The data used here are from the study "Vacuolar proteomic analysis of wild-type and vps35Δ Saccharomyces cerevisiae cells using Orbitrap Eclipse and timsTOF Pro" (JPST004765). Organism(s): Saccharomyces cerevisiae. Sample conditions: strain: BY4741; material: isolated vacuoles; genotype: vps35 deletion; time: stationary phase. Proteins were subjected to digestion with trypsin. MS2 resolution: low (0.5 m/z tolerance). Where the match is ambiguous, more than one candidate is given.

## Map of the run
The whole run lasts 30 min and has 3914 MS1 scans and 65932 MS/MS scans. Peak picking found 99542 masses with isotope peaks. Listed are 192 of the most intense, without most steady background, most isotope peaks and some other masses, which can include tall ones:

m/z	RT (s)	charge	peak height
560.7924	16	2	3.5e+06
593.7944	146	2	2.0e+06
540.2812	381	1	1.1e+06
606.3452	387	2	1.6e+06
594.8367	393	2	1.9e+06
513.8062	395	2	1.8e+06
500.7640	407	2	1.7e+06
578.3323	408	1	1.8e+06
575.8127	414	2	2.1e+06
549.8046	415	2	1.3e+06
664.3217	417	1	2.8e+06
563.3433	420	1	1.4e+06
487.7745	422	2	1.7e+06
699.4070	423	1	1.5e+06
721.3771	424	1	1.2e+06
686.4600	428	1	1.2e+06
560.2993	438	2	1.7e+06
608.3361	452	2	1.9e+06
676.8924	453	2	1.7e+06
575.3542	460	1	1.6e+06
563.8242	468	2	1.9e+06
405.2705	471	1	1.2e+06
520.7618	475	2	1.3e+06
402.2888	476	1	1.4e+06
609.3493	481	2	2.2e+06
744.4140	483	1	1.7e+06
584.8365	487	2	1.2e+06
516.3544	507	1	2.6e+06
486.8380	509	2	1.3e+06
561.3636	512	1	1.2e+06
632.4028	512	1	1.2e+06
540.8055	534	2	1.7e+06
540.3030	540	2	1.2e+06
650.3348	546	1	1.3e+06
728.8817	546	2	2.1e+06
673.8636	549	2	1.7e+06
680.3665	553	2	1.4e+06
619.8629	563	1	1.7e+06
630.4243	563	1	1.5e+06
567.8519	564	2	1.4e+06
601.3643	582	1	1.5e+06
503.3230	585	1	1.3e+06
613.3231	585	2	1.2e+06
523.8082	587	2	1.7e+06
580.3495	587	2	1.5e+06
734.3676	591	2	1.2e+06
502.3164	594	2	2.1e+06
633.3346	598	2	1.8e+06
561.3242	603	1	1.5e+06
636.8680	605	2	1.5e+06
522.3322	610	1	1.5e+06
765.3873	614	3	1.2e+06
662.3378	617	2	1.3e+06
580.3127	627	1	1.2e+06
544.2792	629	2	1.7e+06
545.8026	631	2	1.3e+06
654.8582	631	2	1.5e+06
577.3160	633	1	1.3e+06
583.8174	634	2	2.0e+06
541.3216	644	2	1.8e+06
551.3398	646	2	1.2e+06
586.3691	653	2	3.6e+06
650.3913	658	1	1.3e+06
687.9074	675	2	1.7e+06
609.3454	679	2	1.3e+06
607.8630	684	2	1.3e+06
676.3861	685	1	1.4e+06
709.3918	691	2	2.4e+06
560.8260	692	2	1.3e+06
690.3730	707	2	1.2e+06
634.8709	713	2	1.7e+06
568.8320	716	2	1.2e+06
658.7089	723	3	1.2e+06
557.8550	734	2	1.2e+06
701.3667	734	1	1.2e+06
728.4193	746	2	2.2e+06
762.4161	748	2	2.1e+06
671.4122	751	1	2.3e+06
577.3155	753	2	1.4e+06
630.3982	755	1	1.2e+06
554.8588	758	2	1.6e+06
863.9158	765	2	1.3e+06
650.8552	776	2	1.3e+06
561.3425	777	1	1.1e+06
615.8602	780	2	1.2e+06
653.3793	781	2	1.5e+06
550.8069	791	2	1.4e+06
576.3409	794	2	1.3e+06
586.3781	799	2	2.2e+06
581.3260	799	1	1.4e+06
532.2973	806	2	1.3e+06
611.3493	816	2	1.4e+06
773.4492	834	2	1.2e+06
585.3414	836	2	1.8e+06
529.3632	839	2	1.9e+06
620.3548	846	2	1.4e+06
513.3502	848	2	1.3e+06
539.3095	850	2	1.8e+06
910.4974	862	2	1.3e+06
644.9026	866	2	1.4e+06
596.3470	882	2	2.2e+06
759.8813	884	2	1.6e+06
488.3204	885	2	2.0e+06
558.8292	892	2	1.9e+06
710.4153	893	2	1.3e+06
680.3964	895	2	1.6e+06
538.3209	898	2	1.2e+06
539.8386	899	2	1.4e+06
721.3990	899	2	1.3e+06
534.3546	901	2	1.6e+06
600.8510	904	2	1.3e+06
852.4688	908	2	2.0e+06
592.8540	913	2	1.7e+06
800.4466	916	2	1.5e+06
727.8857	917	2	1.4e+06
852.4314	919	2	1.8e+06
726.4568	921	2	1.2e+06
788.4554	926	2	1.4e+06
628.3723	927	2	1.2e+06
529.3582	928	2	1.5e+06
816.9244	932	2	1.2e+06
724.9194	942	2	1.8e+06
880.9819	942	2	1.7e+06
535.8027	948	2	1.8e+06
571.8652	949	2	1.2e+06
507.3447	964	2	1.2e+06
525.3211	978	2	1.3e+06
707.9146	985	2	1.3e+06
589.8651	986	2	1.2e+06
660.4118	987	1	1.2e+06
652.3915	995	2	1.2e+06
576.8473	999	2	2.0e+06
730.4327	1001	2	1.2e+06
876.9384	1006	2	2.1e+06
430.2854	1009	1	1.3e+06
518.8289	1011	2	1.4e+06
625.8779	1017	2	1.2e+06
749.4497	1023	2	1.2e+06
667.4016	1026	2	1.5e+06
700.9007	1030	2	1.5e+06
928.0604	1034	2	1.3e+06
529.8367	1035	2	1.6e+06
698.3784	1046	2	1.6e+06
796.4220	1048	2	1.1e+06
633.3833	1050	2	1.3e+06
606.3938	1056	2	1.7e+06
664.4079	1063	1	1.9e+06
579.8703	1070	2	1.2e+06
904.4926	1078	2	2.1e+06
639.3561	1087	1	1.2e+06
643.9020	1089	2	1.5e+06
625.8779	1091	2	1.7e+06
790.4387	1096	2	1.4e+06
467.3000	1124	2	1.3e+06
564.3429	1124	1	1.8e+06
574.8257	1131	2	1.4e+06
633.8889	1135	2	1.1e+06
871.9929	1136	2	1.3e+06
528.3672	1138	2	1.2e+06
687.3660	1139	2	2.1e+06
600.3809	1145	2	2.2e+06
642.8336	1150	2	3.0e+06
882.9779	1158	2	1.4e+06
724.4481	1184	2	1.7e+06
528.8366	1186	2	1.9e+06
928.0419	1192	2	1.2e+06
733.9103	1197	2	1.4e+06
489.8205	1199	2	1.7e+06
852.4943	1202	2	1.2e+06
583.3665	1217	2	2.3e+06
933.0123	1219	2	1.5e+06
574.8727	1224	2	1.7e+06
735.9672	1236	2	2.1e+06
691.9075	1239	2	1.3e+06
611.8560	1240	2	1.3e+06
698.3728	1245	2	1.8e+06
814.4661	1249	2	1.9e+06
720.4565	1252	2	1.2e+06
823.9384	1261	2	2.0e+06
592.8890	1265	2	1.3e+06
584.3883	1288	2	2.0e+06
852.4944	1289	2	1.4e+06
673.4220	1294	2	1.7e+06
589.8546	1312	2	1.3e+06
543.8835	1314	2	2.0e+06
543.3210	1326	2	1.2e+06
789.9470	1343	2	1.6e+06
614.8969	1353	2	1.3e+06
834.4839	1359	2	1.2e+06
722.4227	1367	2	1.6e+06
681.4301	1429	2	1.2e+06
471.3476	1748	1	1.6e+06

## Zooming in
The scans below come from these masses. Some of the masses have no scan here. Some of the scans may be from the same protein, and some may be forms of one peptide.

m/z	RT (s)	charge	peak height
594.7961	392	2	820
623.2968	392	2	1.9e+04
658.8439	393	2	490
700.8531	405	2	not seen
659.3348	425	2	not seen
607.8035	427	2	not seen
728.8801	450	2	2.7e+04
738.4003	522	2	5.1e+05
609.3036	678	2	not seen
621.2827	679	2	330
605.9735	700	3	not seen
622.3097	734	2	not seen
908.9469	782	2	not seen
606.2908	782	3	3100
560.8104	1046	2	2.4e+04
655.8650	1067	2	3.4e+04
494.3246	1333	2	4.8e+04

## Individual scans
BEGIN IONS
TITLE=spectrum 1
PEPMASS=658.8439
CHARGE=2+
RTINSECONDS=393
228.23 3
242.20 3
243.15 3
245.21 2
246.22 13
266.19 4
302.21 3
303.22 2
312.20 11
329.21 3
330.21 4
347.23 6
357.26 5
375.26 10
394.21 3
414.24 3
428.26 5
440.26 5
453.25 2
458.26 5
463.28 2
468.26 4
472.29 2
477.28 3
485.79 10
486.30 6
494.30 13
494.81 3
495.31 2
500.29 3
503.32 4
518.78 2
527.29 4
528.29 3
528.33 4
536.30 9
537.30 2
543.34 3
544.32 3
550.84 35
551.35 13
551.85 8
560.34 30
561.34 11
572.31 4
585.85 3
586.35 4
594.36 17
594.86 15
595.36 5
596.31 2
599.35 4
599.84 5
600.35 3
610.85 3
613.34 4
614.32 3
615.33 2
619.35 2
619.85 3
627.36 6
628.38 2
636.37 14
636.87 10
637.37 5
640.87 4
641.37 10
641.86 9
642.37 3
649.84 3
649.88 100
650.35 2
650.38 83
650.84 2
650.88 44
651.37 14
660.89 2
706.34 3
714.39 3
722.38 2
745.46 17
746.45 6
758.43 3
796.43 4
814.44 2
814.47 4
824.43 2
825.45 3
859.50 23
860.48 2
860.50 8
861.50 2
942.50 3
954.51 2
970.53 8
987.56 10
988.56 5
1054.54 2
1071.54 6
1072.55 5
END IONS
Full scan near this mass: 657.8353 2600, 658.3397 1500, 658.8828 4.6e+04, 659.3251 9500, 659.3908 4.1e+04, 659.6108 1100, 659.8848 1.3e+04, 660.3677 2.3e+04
Ion assignments: y2 = 246.22, y3 = 375.26, y4 = 503.32, y5 = 560.34, y6 = 745.46, y7 = 859.50, y8 = 987.56, y8(2+) = 494.30, y9(2+) = 550.84, y10(2+) = 594.36, b3 = 330.21, b4 = 458.26, b5 = 572.31, b7 = 814.47, b8 = 942.50, b9 = 1071.54, b9(2+) = 536.30, y2-H2O = 228.23, y3-H2O = 357.26, y4-NH3 = 486.30, y5-NH3 = 543.34, y8-NH3 = 970.53, b3-H2O = 312.20, b4-H2O = 440.26, b7-H2O = 796.43, b9-NH3 = 1054.54, a3 = 302.21, precursor-H2O(2+) = 649.88, y5+i = 561.34, y6+i = 746.45, y7+i = 860.48, y8+i = 988.56, b9+i = 1072.55
Peptide call: ESLQNK[+57.0215]GQEVK
Estimated confidence: 0.90
Close rivals: none close

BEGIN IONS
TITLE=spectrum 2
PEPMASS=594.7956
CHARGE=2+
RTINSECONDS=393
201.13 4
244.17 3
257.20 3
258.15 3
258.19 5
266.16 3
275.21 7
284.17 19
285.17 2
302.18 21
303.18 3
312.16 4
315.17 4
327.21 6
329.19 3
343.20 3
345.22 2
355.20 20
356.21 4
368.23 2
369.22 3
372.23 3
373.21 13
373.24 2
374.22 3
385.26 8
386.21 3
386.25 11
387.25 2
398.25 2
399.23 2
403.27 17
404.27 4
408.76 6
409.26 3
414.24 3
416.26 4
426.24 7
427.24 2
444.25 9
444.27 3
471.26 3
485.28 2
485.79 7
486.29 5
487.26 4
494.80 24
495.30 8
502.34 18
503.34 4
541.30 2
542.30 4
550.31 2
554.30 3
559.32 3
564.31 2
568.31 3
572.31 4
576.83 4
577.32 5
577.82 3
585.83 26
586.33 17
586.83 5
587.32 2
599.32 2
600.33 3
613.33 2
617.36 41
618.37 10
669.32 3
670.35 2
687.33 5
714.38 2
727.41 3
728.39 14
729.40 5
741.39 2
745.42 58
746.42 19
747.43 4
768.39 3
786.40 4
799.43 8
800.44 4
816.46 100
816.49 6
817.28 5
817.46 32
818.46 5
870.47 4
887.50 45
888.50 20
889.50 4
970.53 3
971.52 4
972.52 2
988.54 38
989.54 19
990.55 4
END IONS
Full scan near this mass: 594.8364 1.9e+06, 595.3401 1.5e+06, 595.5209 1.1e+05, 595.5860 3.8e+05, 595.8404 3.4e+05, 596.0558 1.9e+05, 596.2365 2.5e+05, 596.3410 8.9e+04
Ion assignments: y2 = 275.21, y3 = 403.27, y4 = 502.34, y5 = 617.36, y6 = 745.42, y7 = 816.46, y8 = 887.50, y9 = 988.54, y9(2+) = 494.80, b2 = 201.13, b3 = 302.18, b4 = 373.21, b5 = 444.25, b6 = 572.31, b7 = 687.33, b8 = 786.40, y2-H2O = 257.20, y2-NH3 = 258.19, y3-H2O = 385.26, y3-NH3 = 386.25, y4-NH3 = 485.28, y5-H2O = 599.32, y5-NH3 = 600.33, y6-H2O = 727.41, y6-NH3 = 728.39, y7-NH3 = 799.43, y8-NH3 = 870.47, y9-H2O = 970.53, y9-NH3 = 971.52, b3-H2O = 284.17, b4-H2O = 355.20, b5-H2O = 426.24, b6-H2O = 554.30, b7-H2O = 669.32, b8-H2O = 768.39, a4 = 345.22, precursor-H2O(2+) = 585.83, b4-H2O+i = 356.21, y3-NH3+i = 387.25, y3+i = 404.27, b5-H2O+i = 427.24, y4+i = 503.34, y5+i = 618.37, y6-NH3+i = 729.40, y6+i = 746.42, y7-NH3+i = 800.44, y8+i = 888.50, y9-NH3+i = 972.52, y9+i = 989.54
Peptide call: AETAAQDVQQK
Estimated confidence: 0.99
Close rivals: none close

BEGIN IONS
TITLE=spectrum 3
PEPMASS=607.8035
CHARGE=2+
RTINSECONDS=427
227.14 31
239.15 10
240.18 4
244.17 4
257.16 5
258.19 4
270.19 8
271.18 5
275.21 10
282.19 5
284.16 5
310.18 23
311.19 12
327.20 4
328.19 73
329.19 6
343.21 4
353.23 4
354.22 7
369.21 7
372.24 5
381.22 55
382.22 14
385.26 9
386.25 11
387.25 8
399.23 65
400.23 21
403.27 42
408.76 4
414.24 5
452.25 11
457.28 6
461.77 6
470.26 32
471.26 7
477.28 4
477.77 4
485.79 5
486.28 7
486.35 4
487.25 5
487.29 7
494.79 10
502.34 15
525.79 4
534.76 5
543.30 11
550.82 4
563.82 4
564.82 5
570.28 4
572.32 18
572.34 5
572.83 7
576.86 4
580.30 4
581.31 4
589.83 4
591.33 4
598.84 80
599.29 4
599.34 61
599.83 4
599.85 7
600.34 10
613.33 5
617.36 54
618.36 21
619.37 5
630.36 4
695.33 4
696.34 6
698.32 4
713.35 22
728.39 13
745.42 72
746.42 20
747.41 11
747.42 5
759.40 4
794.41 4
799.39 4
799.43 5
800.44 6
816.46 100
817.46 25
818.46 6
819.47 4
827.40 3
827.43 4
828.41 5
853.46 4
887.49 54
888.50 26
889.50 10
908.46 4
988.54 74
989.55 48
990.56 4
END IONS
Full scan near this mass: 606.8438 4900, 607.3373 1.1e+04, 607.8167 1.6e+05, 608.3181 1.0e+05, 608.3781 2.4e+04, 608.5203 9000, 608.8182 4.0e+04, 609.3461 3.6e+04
Relative to scan 2, the neutral mass is about 26.02 Da heavier. The peaks in common include that scan's y3, y4, y5, y6, y7, y8, y9 and y9(2+). Moved by the same mass: that scan's b2 to 227.14, b3 to 328.19, b4 to 399.23, b5 to 470.26, b7 to 713.35.
Ion assignments: y2 = 275.21, y3 = 403.27, y4 = 502.34, y5 = 617.36, y6 = 745.42, y7 = 816.46, y8 = 887.49, y9 = 988.54, y9(2+) = 494.79, b2 = 227.14, b3 = 328.19, b4 = 399.23, b5 = 470.26, b7 = 713.35, y2-H2O = 257.16, y3-H2O = 385.26, y3-NH3 = 386.25, y6-NH3 = 728.39, y7-NH3 = 799.43, b3-H2O = 310.18, b4-H2O = 381.22, b5-H2O = 452.25, b6-H2O = 580.30, b7-H2O = 695.33, b7-NH3 = 696.34, b8-H2O = 794.41, precursor-H2O(2+) = 598.84, b4-H2O+i = 382.22, b4+i = 400.23, b5+i = 471.26, y5+i = 618.36, y6+i = 746.42, y7+i = 817.46, y8+i = 888.50, y9+i = 989.55
Peptide call: [+26.0157]-AETAAQDVQQK
Estimated confidence: 0.80
Close rivals: none close

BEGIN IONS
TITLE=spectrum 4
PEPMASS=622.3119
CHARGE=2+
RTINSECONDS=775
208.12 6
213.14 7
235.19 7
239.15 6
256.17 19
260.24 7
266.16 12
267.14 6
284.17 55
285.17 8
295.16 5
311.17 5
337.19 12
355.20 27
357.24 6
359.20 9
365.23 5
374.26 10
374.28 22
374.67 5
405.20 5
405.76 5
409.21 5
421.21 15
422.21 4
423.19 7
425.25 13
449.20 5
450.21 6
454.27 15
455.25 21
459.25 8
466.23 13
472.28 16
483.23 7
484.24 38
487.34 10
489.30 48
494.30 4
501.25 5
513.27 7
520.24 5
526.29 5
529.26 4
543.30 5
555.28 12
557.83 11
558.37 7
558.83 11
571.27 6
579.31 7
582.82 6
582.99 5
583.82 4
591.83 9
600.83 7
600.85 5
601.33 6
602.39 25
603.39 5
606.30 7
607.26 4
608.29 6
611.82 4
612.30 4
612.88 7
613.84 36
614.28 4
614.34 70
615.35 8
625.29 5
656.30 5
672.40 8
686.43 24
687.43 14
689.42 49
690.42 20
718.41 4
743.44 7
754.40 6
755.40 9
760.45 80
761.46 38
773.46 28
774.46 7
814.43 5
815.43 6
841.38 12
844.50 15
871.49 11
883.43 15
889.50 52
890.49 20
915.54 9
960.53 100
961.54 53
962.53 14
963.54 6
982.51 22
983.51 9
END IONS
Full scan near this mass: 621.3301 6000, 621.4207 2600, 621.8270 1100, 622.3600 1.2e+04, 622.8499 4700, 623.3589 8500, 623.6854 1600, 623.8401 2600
Ion assignments: y2 = 260.24, y3 = 374.28, y4 = 489.30, y5 = 602.39, y6 = 689.42, y7 = 760.45, y8 = 889.50, y9 = 960.53, b2 = 284.17, b3 = 355.20, b4 = 484.24, b5 = 555.28, b7 = 755.40, y3-NH3 = 357.24, y4-NH3 = 472.28, y6-NH3 = 672.40, y7-NH3 = 743.44, y8-H2O = 871.49, b2-H2O = 266.16, b3-H2O = 337.19, b4-H2O = 466.23, b6-NH3 = 625.29, a2 = 256.17, y5+i = 603.39, y6+i = 690.42, y7+i = 761.46, y8+i = 890.49, y9+i = 961.54
Peptide call: [+26.0157]-EQAEASIDNLK
Estimated confidence: 0.60
Close rivals: none close

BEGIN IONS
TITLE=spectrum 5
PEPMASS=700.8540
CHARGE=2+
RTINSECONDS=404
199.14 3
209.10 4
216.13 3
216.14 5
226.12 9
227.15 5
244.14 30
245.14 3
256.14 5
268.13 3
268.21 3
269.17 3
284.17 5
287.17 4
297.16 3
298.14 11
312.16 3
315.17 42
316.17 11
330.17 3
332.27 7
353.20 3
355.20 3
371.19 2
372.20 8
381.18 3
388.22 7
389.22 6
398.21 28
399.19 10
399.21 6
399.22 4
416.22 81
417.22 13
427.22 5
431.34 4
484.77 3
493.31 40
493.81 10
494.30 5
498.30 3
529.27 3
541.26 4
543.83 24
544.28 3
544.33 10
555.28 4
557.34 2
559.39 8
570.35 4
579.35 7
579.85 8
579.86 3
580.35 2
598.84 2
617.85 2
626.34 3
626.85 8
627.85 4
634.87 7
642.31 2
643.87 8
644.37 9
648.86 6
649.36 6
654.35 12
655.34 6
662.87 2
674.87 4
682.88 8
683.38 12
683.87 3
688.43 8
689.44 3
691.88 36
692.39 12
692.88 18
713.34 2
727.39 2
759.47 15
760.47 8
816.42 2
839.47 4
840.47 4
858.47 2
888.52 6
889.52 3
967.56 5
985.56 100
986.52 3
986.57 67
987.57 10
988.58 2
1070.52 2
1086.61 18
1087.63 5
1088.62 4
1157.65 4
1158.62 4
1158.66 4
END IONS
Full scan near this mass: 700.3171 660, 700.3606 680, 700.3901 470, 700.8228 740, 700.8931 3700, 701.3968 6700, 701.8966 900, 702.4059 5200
Ion assignments: y2 = 332.27, y3 = 431.34, y4 = 559.39, y5 = 688.43, y6 = 759.47, y7 = 888.52, y8 = 985.56, y8(2+) = 493.31, y9 = 1086.61, y9(2+) = 543.83, y10 = 1157.65, y11(2+) = 643.87, b2 = 244.14, b3 = 315.17, b4 = 416.22, b6 = 642.31, b7 = 713.34, y8-H2O = 967.56, b2-H2O = 226.12, b3-H2O = 297.16, b3-NH3 = 298.14, b4-H2O = 398.21, a2 = 216.14, a3 = 287.17, a4 = 388.22, precursor-H2O(2+) = 691.88, b4+i = 417.22, y5+i = 689.44, y6+i = 760.47, y7+i = 889.52, y8+i = 986.52, y9+i = 1087.63, y10+i = 1158.62
Peptide call: NEATPEAEQVK[+57.0215]K
Estimated confidence: 0.70
Close rivals: none close

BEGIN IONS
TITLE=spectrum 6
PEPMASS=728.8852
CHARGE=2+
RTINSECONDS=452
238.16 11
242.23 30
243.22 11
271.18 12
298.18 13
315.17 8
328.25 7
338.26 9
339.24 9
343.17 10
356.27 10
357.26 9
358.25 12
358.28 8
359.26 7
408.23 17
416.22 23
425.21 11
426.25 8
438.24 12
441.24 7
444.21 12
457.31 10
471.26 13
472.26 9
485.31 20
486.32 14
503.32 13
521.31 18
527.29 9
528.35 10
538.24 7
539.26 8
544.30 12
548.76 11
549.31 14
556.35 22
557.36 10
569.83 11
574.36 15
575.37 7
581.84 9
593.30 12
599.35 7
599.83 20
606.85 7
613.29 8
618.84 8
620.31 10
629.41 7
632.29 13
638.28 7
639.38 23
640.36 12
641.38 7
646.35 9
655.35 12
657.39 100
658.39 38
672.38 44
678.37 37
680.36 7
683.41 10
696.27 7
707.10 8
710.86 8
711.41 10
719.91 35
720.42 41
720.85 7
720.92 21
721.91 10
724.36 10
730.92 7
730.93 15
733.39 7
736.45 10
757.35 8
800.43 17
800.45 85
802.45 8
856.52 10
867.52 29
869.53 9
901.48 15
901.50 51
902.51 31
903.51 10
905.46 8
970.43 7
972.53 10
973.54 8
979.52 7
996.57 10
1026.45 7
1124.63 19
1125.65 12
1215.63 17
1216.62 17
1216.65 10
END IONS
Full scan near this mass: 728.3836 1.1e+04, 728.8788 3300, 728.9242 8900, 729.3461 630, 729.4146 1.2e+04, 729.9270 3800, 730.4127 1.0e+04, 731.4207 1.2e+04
Ion assignments: y4 = 503.32, y5 = 574.36, y7 = 800.45, y8 = 901.50, y9 = 972.53, y11 = 1215.63, y12(2+) = 672.38, b2 = 242.23, b3 = 356.27, b4 = 485.31, b5 = 556.35, b6 = 657.39, y11-H2O(2+) = 599.35, b3-H2O = 338.26, b3-NH3 = 339.24, b5-H2O = 538.24, b5-NH3 = 539.26, b6-H2O = 639.38, b7-H2O = 736.45, a3 = 328.25, a4 = 457.31, a5 = 528.35, a6 = 629.41, precursor-H2O(2+) = 719.91, y5+i = 575.37, b6+i = 658.39, y8+i = 902.51, y9+i = 973.54
Peptide call: LKNEATPEAEQVK
Estimated confidence: 0.99
Close rivals: none close

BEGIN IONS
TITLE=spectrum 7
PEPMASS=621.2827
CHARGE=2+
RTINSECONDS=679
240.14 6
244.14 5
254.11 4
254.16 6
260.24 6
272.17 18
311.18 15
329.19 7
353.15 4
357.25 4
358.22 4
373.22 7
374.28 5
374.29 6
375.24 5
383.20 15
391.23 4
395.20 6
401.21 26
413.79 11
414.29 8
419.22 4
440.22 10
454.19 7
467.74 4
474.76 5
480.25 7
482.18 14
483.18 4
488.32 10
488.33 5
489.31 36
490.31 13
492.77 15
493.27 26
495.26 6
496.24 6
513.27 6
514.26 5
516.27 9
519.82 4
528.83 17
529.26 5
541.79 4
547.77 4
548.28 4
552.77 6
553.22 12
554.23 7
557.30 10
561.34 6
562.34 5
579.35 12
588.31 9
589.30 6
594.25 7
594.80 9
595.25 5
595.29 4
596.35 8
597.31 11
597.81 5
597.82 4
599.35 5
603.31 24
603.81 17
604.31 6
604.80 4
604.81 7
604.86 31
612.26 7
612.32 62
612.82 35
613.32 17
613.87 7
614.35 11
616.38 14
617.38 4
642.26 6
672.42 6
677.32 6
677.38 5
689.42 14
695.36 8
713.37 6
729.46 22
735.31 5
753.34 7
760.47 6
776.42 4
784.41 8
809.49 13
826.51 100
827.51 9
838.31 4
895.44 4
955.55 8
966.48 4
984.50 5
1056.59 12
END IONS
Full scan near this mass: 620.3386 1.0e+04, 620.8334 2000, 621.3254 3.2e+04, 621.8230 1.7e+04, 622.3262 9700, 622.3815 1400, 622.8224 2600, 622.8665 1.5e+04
Ion assignments: y2 = 260.24, y4 = 489.31, y6 = 689.42, y7 = 760.47, y9 = 984.50, y9(2+) = 492.77, b3 = 329.19, b4 = 482.18, b5 = 553.22, b7 = 753.34, y3-NH3 = 357.25, y6-NH3 = 672.42, y8-H2O = 895.44, y9-H2O = 966.48, b2-H2O = 240.14, b3-H2O = 311.18, b7-H2O = 735.31, a4 = 454.19, precursor-H2O(2+) = 612.32, b4+i = 483.18, y4+i = 490.31
Peptide call: EQAEASIDNLK plus an aluminium ion in place of three protons (+23.958 Da), site not determined
Estimated confidence: 0.90
Close rivals: none close

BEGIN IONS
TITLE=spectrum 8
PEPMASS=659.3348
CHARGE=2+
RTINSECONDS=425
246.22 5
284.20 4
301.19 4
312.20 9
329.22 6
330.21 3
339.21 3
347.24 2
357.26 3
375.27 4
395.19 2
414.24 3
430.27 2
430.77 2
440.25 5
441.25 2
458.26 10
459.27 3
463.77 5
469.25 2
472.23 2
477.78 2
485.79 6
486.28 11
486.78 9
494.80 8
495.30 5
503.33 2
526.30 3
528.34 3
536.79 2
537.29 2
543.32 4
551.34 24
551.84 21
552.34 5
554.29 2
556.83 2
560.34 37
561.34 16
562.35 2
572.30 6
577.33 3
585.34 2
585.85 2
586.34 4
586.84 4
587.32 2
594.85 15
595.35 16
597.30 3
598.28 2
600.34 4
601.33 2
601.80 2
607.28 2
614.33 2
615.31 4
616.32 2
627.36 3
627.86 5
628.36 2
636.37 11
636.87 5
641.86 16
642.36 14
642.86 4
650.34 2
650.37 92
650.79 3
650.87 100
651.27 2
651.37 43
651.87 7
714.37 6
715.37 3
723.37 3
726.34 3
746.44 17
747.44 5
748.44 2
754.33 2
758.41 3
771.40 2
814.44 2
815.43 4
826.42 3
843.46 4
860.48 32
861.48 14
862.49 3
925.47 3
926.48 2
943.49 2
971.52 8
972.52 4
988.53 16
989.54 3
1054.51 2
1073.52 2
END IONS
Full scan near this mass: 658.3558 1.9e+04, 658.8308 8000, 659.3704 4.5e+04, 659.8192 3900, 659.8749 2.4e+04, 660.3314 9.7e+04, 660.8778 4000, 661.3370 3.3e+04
Against scan 1, this peptide measures about 0.98 Da heavier. Recurring here: that scan's b5, y2, y3, y4, y5, y8(2+), y9(2+) and y10(2+).
Ion assignments: y2 = 246.22, y3 = 375.27, y4 = 503.33, y5 = 560.34, y6 = 746.44, y7 = 860.48, y8 = 988.53, y8(2+) = 494.80, y9(2+) = 551.34, y10(2+) = 594.85, b3 = 330.21, b4 = 458.26, b5 = 572.30, b6 = 758.41, b7 = 815.43, b8 = 943.49, y3-H2O = 357.26, y4-NH3 = 486.28, y5-NH3 = 543.32, y7-NH3 = 843.46, y8-NH3 = 971.52, b3-H2O = 312.20, b4-H2O = 440.25, b8-H2O = 925.47, precursor-H2O(2+) = 650.37, b4+i = 459.27, y5+i = 561.34, y6+i = 747.44, y7+i = 861.48, y8-NH3+i = 972.52, y8+i = 989.54
Peptide call: ESLQNK[+58.0055]GQEVK
Estimated confidence: 0.75
Close rivals: none close

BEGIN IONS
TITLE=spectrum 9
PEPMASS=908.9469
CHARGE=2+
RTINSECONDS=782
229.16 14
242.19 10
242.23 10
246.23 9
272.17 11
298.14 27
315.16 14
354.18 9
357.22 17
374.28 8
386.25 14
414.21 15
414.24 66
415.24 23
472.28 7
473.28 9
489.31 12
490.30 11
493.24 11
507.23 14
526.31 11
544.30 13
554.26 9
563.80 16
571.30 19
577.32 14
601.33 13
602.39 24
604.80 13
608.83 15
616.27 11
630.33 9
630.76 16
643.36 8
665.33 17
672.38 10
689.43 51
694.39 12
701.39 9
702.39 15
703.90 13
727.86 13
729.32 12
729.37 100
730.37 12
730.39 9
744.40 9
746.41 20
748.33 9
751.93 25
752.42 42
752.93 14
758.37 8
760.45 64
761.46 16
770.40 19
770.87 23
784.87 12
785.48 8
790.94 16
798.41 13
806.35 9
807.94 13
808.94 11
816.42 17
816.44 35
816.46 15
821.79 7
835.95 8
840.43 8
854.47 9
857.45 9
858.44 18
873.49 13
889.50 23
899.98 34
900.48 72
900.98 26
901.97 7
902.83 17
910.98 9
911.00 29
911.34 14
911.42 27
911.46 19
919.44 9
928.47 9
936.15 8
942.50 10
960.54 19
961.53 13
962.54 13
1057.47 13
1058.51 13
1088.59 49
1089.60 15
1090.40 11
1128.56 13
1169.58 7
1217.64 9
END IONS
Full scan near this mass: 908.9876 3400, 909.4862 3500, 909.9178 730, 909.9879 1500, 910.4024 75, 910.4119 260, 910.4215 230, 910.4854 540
Against scan 7, the neutral mass is about 575.33 Da heavier. Recurring here: scan 7's y4, y6 and y7. Shifted by that mass: scan 7's b4 to 1057.47 (b9 here), b5 to 1128.56 (b10 here).
Ion assignments: y3 = 374.28, y4 = 489.31, y5 = 602.39, y6 = 689.43, y7 = 760.45, y8 = 889.50, y9 = 960.54, y10 = 1088.59, y11 = 1217.64, y12(2+) = 702.39, y13(2+) = 751.93, y14(2+) = 816.44, b3 = 315.16, b4 = 414.24, b6 = 729.37, b7 = 857.45, b8 = 928.47, b9 = 1057.47, b10 = 1128.56, y2-H2O = 242.19, y3-NH3 = 357.22, y4-NH3 = 472.28, y6-NH3 = 672.38, y9-H2O = 942.50, b3-NH3 = 298.14, b7-NH3 = 840.43, b8-NH3 = 911.42, a4 = 386.25, a6 = 701.39, precursor-H2O(2+) = 899.98, b4+i = 415.24, b6+i = 730.37, y7+i = 761.46, y9+i = 961.53, y10+i = 1089.60
Peptide call: GQEVK[+58.0055]EQAEASIDNLK
Estimated confidence: 0.75
Close rivals: none close

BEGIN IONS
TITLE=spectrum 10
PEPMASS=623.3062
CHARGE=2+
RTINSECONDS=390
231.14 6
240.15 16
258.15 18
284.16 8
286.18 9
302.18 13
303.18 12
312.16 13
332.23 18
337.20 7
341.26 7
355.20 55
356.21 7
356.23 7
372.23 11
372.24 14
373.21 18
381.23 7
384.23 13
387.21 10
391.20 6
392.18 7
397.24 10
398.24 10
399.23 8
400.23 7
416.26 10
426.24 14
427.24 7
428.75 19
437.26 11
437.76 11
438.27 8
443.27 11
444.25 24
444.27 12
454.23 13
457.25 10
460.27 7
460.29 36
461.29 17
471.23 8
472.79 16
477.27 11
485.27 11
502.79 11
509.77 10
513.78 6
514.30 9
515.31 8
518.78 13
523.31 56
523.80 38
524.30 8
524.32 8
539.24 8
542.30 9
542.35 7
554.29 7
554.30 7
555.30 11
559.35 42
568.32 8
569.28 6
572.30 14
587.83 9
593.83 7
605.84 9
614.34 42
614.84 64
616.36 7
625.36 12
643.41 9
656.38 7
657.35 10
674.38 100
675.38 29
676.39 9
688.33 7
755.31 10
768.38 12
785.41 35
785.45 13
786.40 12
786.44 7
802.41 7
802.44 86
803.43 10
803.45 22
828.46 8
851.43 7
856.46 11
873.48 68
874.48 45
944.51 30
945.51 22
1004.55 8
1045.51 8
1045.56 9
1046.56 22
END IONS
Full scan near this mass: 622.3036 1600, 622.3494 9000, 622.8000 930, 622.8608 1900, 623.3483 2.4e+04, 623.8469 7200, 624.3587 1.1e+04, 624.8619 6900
Ion assignments: none
Peptide call: no peptide assigned

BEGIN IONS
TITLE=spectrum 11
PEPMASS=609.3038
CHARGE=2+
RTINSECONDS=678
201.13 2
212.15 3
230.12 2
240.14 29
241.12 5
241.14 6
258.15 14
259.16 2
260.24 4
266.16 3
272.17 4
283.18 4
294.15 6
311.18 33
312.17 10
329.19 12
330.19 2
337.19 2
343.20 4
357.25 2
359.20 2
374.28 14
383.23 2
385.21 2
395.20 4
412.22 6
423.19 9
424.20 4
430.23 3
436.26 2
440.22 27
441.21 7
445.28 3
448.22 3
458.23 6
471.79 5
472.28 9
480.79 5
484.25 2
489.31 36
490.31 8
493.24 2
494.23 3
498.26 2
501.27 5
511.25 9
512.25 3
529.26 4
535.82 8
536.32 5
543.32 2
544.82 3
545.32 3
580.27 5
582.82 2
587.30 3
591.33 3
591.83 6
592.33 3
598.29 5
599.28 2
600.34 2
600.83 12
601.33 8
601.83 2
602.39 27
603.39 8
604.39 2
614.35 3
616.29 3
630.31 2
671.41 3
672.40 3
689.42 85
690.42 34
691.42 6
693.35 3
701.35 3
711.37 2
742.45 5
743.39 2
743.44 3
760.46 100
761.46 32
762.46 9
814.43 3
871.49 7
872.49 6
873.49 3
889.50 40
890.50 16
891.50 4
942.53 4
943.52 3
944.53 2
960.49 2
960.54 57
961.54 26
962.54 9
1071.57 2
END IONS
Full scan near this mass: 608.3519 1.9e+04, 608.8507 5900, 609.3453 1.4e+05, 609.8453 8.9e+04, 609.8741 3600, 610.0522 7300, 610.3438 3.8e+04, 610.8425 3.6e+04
Compared with scan 7, the neutral mass is about 23.96 Da lighter. Recurring here: scan 7's b3, y2, y4, y6 and y7. Shifted by that mass: scan 7's b4 to 458.23, b5 to 529.26, y9 to 960.54.
Ion assignments: y2 = 260.24, y3 = 374.28, y4 = 489.31, y5 = 602.39, y6 = 689.42, y7 = 760.46, y8 = 889.50, y9 = 960.54, b2 = 258.15, b3 = 329.19, b4 = 458.23, b5 = 529.26, b6 = 616.29, y3-NH3 = 357.25, y4-NH3 = 472.28, y6-H2O = 671.41, y6-NH3 = 672.40, y7-H2O = 742.45, y8-H2O = 871.49, y9-H2O = 942.53, y10-H2O(2+) = 535.82, b2-H2O = 240.14, b3-H2O = 311.18, b4-H2O = 440.22, b5-H2O = 511.25, b6-H2O = 598.29, b7-H2O = 711.37, a2 = 230.12, a4 = 430.23, a5 = 501.27, y4+i = 490.31, y5+i = 603.39, y6+i = 690.42, y7+i = 761.46, y8+i = 890.50, y9+i = 961.54
Peptide call: EQAEASIDNLK
Estimated confidence: 0.99
Close rivals: none close

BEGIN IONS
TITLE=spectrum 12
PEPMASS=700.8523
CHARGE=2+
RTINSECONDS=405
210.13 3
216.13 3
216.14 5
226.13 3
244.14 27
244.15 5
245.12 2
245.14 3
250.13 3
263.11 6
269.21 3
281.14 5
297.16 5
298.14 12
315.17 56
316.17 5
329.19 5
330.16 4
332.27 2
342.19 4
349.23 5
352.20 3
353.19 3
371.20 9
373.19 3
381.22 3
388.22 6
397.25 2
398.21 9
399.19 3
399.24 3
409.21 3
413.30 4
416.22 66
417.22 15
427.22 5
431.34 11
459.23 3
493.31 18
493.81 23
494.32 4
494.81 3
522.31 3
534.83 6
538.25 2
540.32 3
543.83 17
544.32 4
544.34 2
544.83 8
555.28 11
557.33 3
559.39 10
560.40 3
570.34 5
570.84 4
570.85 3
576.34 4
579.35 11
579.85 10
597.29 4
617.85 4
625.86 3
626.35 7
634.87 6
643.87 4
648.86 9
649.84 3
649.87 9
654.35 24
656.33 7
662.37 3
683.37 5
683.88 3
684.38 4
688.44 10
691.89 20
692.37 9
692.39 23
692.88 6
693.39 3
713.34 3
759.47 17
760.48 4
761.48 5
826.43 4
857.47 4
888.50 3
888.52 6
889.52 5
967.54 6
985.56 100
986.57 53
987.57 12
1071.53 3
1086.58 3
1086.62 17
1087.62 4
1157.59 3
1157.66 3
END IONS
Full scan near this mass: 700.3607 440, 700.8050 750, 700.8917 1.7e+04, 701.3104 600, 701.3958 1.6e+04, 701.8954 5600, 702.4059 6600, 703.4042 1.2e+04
Ion assignments: y2 = 332.27, y3 = 431.34, y4 = 559.39, y5 = 688.44, y6 = 759.47, y7 = 888.52, y8 = 985.56, y8(2+) = 493.31, y9 = 1086.62, y9(2+) = 543.83, y10 = 1157.59, y10(2+) = 579.35, b2 = 244.14, b3 = 315.17, b4 = 416.22, b7 = 713.34, y3-H2O = 413.30, y8-H2O = 967.54, b2-H2O = 226.13, b3-H2O = 297.16, b3-NH3 = 298.14, b4-H2O = 398.21, a2 = 216.14, a4 = 388.22, precursor-H2O(2+) = 691.89, b4+i = 417.22, y4+i = 560.40, y6+i = 760.48, y8+i = 986.57, y9+i = 1087.62
Peptide call: NEATPEAEQVK[+57.0215]K
Estimated confidence: 0.70
Close rivals: none close

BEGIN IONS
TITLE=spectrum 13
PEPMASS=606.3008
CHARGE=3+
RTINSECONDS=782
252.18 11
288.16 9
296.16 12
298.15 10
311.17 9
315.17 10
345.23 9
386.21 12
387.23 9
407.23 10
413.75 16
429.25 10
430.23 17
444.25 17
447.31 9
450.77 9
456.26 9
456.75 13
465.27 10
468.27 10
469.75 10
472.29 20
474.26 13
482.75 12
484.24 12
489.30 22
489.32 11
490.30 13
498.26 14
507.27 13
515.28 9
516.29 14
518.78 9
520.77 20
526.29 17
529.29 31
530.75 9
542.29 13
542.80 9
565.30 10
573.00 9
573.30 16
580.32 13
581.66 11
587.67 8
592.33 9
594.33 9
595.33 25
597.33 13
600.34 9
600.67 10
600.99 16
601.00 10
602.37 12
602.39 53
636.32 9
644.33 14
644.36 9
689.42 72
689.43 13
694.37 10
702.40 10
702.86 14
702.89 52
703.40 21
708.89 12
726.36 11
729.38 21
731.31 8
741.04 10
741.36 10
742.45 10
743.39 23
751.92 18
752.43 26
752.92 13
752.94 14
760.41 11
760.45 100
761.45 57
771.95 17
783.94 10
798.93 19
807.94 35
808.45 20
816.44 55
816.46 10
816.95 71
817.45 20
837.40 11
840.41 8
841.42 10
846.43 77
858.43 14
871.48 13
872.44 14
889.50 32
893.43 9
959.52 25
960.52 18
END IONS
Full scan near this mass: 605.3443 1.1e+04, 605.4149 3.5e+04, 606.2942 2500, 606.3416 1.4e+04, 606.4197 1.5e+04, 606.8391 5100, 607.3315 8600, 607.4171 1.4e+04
Relative to scan 11, this peptide measures about 599.29 Da heavier. Shared peaks include scan 11's y4, y5, y6, y7 and y8.
Ion assignments: y4 = 489.30, y5 = 602.39, y6 = 689.42, y7 = 760.45, y8 = 889.50, y12(2+) = 702.40, y13(2+) = 751.92, y14(2+) = 816.44, b3 = 315.17, b5 = 600.34, b6 = 729.38, b9(2+) = 529.29, y7-H2O = 742.45, b3-NH3 = 298.15, b7-NH3 = 840.41, y7+i = 761.45
Peptide call: GQEVK[+58.0055]EQAEASIDNLK
Estimated confidence: 0.70
Close rivals: none close

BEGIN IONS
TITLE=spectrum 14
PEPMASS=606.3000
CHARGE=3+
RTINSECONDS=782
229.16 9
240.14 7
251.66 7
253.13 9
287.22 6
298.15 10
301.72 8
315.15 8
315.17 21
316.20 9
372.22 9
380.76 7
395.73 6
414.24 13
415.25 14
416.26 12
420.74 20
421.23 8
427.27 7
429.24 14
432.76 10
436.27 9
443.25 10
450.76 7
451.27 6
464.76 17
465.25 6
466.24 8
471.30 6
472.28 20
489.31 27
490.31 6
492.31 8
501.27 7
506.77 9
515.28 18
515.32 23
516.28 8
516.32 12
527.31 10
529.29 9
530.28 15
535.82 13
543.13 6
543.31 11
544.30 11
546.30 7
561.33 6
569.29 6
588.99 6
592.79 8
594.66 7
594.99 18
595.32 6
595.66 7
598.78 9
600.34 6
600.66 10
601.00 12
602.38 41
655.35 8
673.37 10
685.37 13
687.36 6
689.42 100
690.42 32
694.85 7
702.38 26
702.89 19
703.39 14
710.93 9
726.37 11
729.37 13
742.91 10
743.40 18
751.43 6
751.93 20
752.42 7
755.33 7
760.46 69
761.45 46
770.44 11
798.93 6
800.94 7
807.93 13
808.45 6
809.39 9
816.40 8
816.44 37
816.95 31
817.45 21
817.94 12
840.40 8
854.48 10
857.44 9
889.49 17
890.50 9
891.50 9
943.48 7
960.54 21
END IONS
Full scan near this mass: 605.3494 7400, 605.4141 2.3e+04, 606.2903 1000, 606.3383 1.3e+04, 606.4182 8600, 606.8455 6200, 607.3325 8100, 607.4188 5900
Compared with scan 11, the neutral mass is about 599.29 Da heavier. Shared peaks include scan 11's y4, y5, y6, y7, y8 and y9. Shifted by that mass: scan 11's b2 to 857.44 (b7 here).
Ion assignments: y4 = 489.31, y5 = 602.38, y5(2+) = 301.72, y6 = 689.42, y7 = 760.46, y7(2+) = 380.76, y8 = 889.49, y9 = 960.54, y12(2+) = 702.38, y13(2+) = 751.93, y14(2+) = 816.44, b3 = 315.17, b4 = 414.24, b6 = 729.37, b7 = 857.44, b7(2+) = 429.24, b8(2+) = 464.76, b9(2+) = 529.29, y4-H2O = 471.30, y9-NH3 = 943.48, b3-NH3 = 298.15, b7-NH3 = 840.40, a3 = 287.22, y4+i = 490.31, y6+i = 690.42, y8+i = 890.50
Peptide call: GQEVK[+58.0055]EQAEASIDNLK
Estimated confidence: 0.75
Close rivals: none close

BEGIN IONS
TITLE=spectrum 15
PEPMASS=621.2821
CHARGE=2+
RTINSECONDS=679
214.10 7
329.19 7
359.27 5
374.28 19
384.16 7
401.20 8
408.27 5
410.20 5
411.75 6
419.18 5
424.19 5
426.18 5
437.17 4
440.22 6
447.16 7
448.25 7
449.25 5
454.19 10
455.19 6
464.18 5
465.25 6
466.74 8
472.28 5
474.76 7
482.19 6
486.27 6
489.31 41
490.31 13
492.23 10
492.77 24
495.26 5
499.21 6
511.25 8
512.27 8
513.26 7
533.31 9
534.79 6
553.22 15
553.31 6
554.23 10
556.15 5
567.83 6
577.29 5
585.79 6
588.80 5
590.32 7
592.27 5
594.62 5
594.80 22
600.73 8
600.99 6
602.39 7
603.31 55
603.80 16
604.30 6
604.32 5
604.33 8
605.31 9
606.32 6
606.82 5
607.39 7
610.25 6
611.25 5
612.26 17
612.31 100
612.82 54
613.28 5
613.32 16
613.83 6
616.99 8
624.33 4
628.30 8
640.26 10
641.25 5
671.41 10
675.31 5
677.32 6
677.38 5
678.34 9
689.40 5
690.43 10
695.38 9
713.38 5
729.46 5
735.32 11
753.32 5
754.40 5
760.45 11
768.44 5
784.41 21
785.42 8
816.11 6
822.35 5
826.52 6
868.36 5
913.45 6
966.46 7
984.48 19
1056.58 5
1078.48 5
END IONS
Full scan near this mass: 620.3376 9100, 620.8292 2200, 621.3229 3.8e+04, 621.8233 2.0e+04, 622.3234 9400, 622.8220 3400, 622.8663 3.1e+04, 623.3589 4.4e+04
Same precursor as scan 7 and at about the same time. Recurring here: that scan's b4, b5, b7, y4, y6, y7, y9 and y9(2+).
Ion assignments: y3 = 374.28, y4 = 489.31, y5 = 602.39, y6 = 689.40, y7 = 760.45, y8 = 913.45, y9 = 984.48, y9(2+) = 492.77, b3 = 329.19, b4 = 482.19, b5 = 553.22, b6 = 640.26, b7 = 753.32, b8 = 868.36, y4-NH3 = 472.28, y6-H2O = 671.41, y9-H2O = 966.46, b4-H2O = 464.18, b4-NH3 = 465.25, b7-H2O = 735.32, b10-NH3 = 1078.48, a4 = 454.19, precursor-H2O(2+) = 612.31, y4+i = 490.31, b6+i = 641.25
Peptide call: EQAEASIDNLK + an aluminium ion in place of three protons (+23.958 Da) (site open)
Estimated confidence: 0.90
Close rivals: none close

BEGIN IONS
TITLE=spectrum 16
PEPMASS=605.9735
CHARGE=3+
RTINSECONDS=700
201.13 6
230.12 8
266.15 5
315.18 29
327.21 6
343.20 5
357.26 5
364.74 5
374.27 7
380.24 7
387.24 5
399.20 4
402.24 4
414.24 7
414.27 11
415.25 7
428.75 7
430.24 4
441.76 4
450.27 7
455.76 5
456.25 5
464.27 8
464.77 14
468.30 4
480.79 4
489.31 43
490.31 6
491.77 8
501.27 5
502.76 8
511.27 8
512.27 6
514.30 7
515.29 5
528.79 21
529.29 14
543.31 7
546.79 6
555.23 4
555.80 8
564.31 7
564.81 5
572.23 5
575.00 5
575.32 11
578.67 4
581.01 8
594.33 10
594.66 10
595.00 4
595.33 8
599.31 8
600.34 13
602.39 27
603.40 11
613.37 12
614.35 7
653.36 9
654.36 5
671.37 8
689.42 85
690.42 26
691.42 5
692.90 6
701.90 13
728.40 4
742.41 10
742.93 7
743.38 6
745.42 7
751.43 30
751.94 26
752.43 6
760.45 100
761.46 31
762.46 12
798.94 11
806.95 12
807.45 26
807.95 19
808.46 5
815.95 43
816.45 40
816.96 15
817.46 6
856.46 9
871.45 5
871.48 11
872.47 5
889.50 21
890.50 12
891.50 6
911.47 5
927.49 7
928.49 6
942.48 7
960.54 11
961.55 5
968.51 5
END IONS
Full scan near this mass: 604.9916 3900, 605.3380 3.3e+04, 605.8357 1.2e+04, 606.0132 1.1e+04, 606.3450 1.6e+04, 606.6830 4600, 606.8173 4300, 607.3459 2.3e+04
Relative to scan 11, the neutral mass is about 598.31 Da heavier. The peaks in common include that scan's y3, y4, y5, y6, y7, y8 and y9. Moved by the same mass: that scan's b2 to 856.46 (b7 here), b3 to 927.49 (b8 here).
Ion assignments: y3 = 374.27, y4 = 489.31, y5 = 602.39, y6 = 689.42, y7 = 760.45, y8 = 889.50, y9 = 960.54, y9(2+) = 480.79, y12(2+) = 701.90, y13(2+) = 751.43, y14(2+) = 815.95, b3 = 315.18, b4 = 414.27, b5 = 599.31, b6 = 728.40, b7 = 856.46, b8 = 927.49, b8(2+) = 464.27, b9(2+) = 528.79, b10(2+) = 564.31, y3-NH3 = 357.26, y6-H2O = 671.37, y14-H2O(2+) = 806.95, y7-H2O or y13-H2O(2+) = 742.41, y4+i = 490.31, y5+i = 603.40, y6+i = 690.42, y7+i = 761.46, y8+i = 890.50, y9+i = 961.55
Peptide call: GQEVK[+57.0215]EQAEASIDNLK
Estimated confidence: 0.75
Close rivals: none close

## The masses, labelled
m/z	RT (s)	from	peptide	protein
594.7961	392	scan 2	AETAAQDVQQK	ZEO1
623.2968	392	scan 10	unassigned	-
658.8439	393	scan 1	ESLQNK[+57.0215]GQEVK	ZEO1
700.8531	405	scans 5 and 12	NEATPEAEQVK[+57.0215]K (uncertain)	ZEO1, if the peptide is right
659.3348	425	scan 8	ESLQNK[+58.0055]GQEVK (uncertain)	ZEO1, if the peptide is right
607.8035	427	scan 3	[+26.0157]-AETAAQDVQQK (uncertain)	ZEO1, if the peptide is right
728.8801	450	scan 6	LKNEATPEAEQVK	ZEO1
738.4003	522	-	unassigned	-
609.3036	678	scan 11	EQAEASIDNLK	ZEO1
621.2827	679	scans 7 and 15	EQAEASIDNLK plus an aluminium ion in place of three protons (+23.958 Da), site not determined	ZEO1
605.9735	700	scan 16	GQEVK[+57.0215]EQAEASIDNLK (uncertain)	ZEO1, if the peptide is right
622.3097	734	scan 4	[+26.0157]-EQAEASIDNLK (uncertain)	ZEO1, if the peptide is right
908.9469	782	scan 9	GQEVK[+58.0055]EQAEASIDNLK (uncertain)	ZEO1, if the peptide is right
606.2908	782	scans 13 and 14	GQEVK[+58.0055]EQAEASIDNLK (uncertain)	ZEO1, if the peptide is right
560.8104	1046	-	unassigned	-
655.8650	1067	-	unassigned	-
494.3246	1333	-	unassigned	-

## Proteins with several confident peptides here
- Scans 1, 2, 6, 7, 11 and 15: 4 peptides of Protein ZEO1 (ZEO1, Q08245). These scans cover residues 8-18 and 24-56 of its 113 residues. Scans 3, 4, 5, 8, 9, 12, 13, 14 and 16 may belong here too.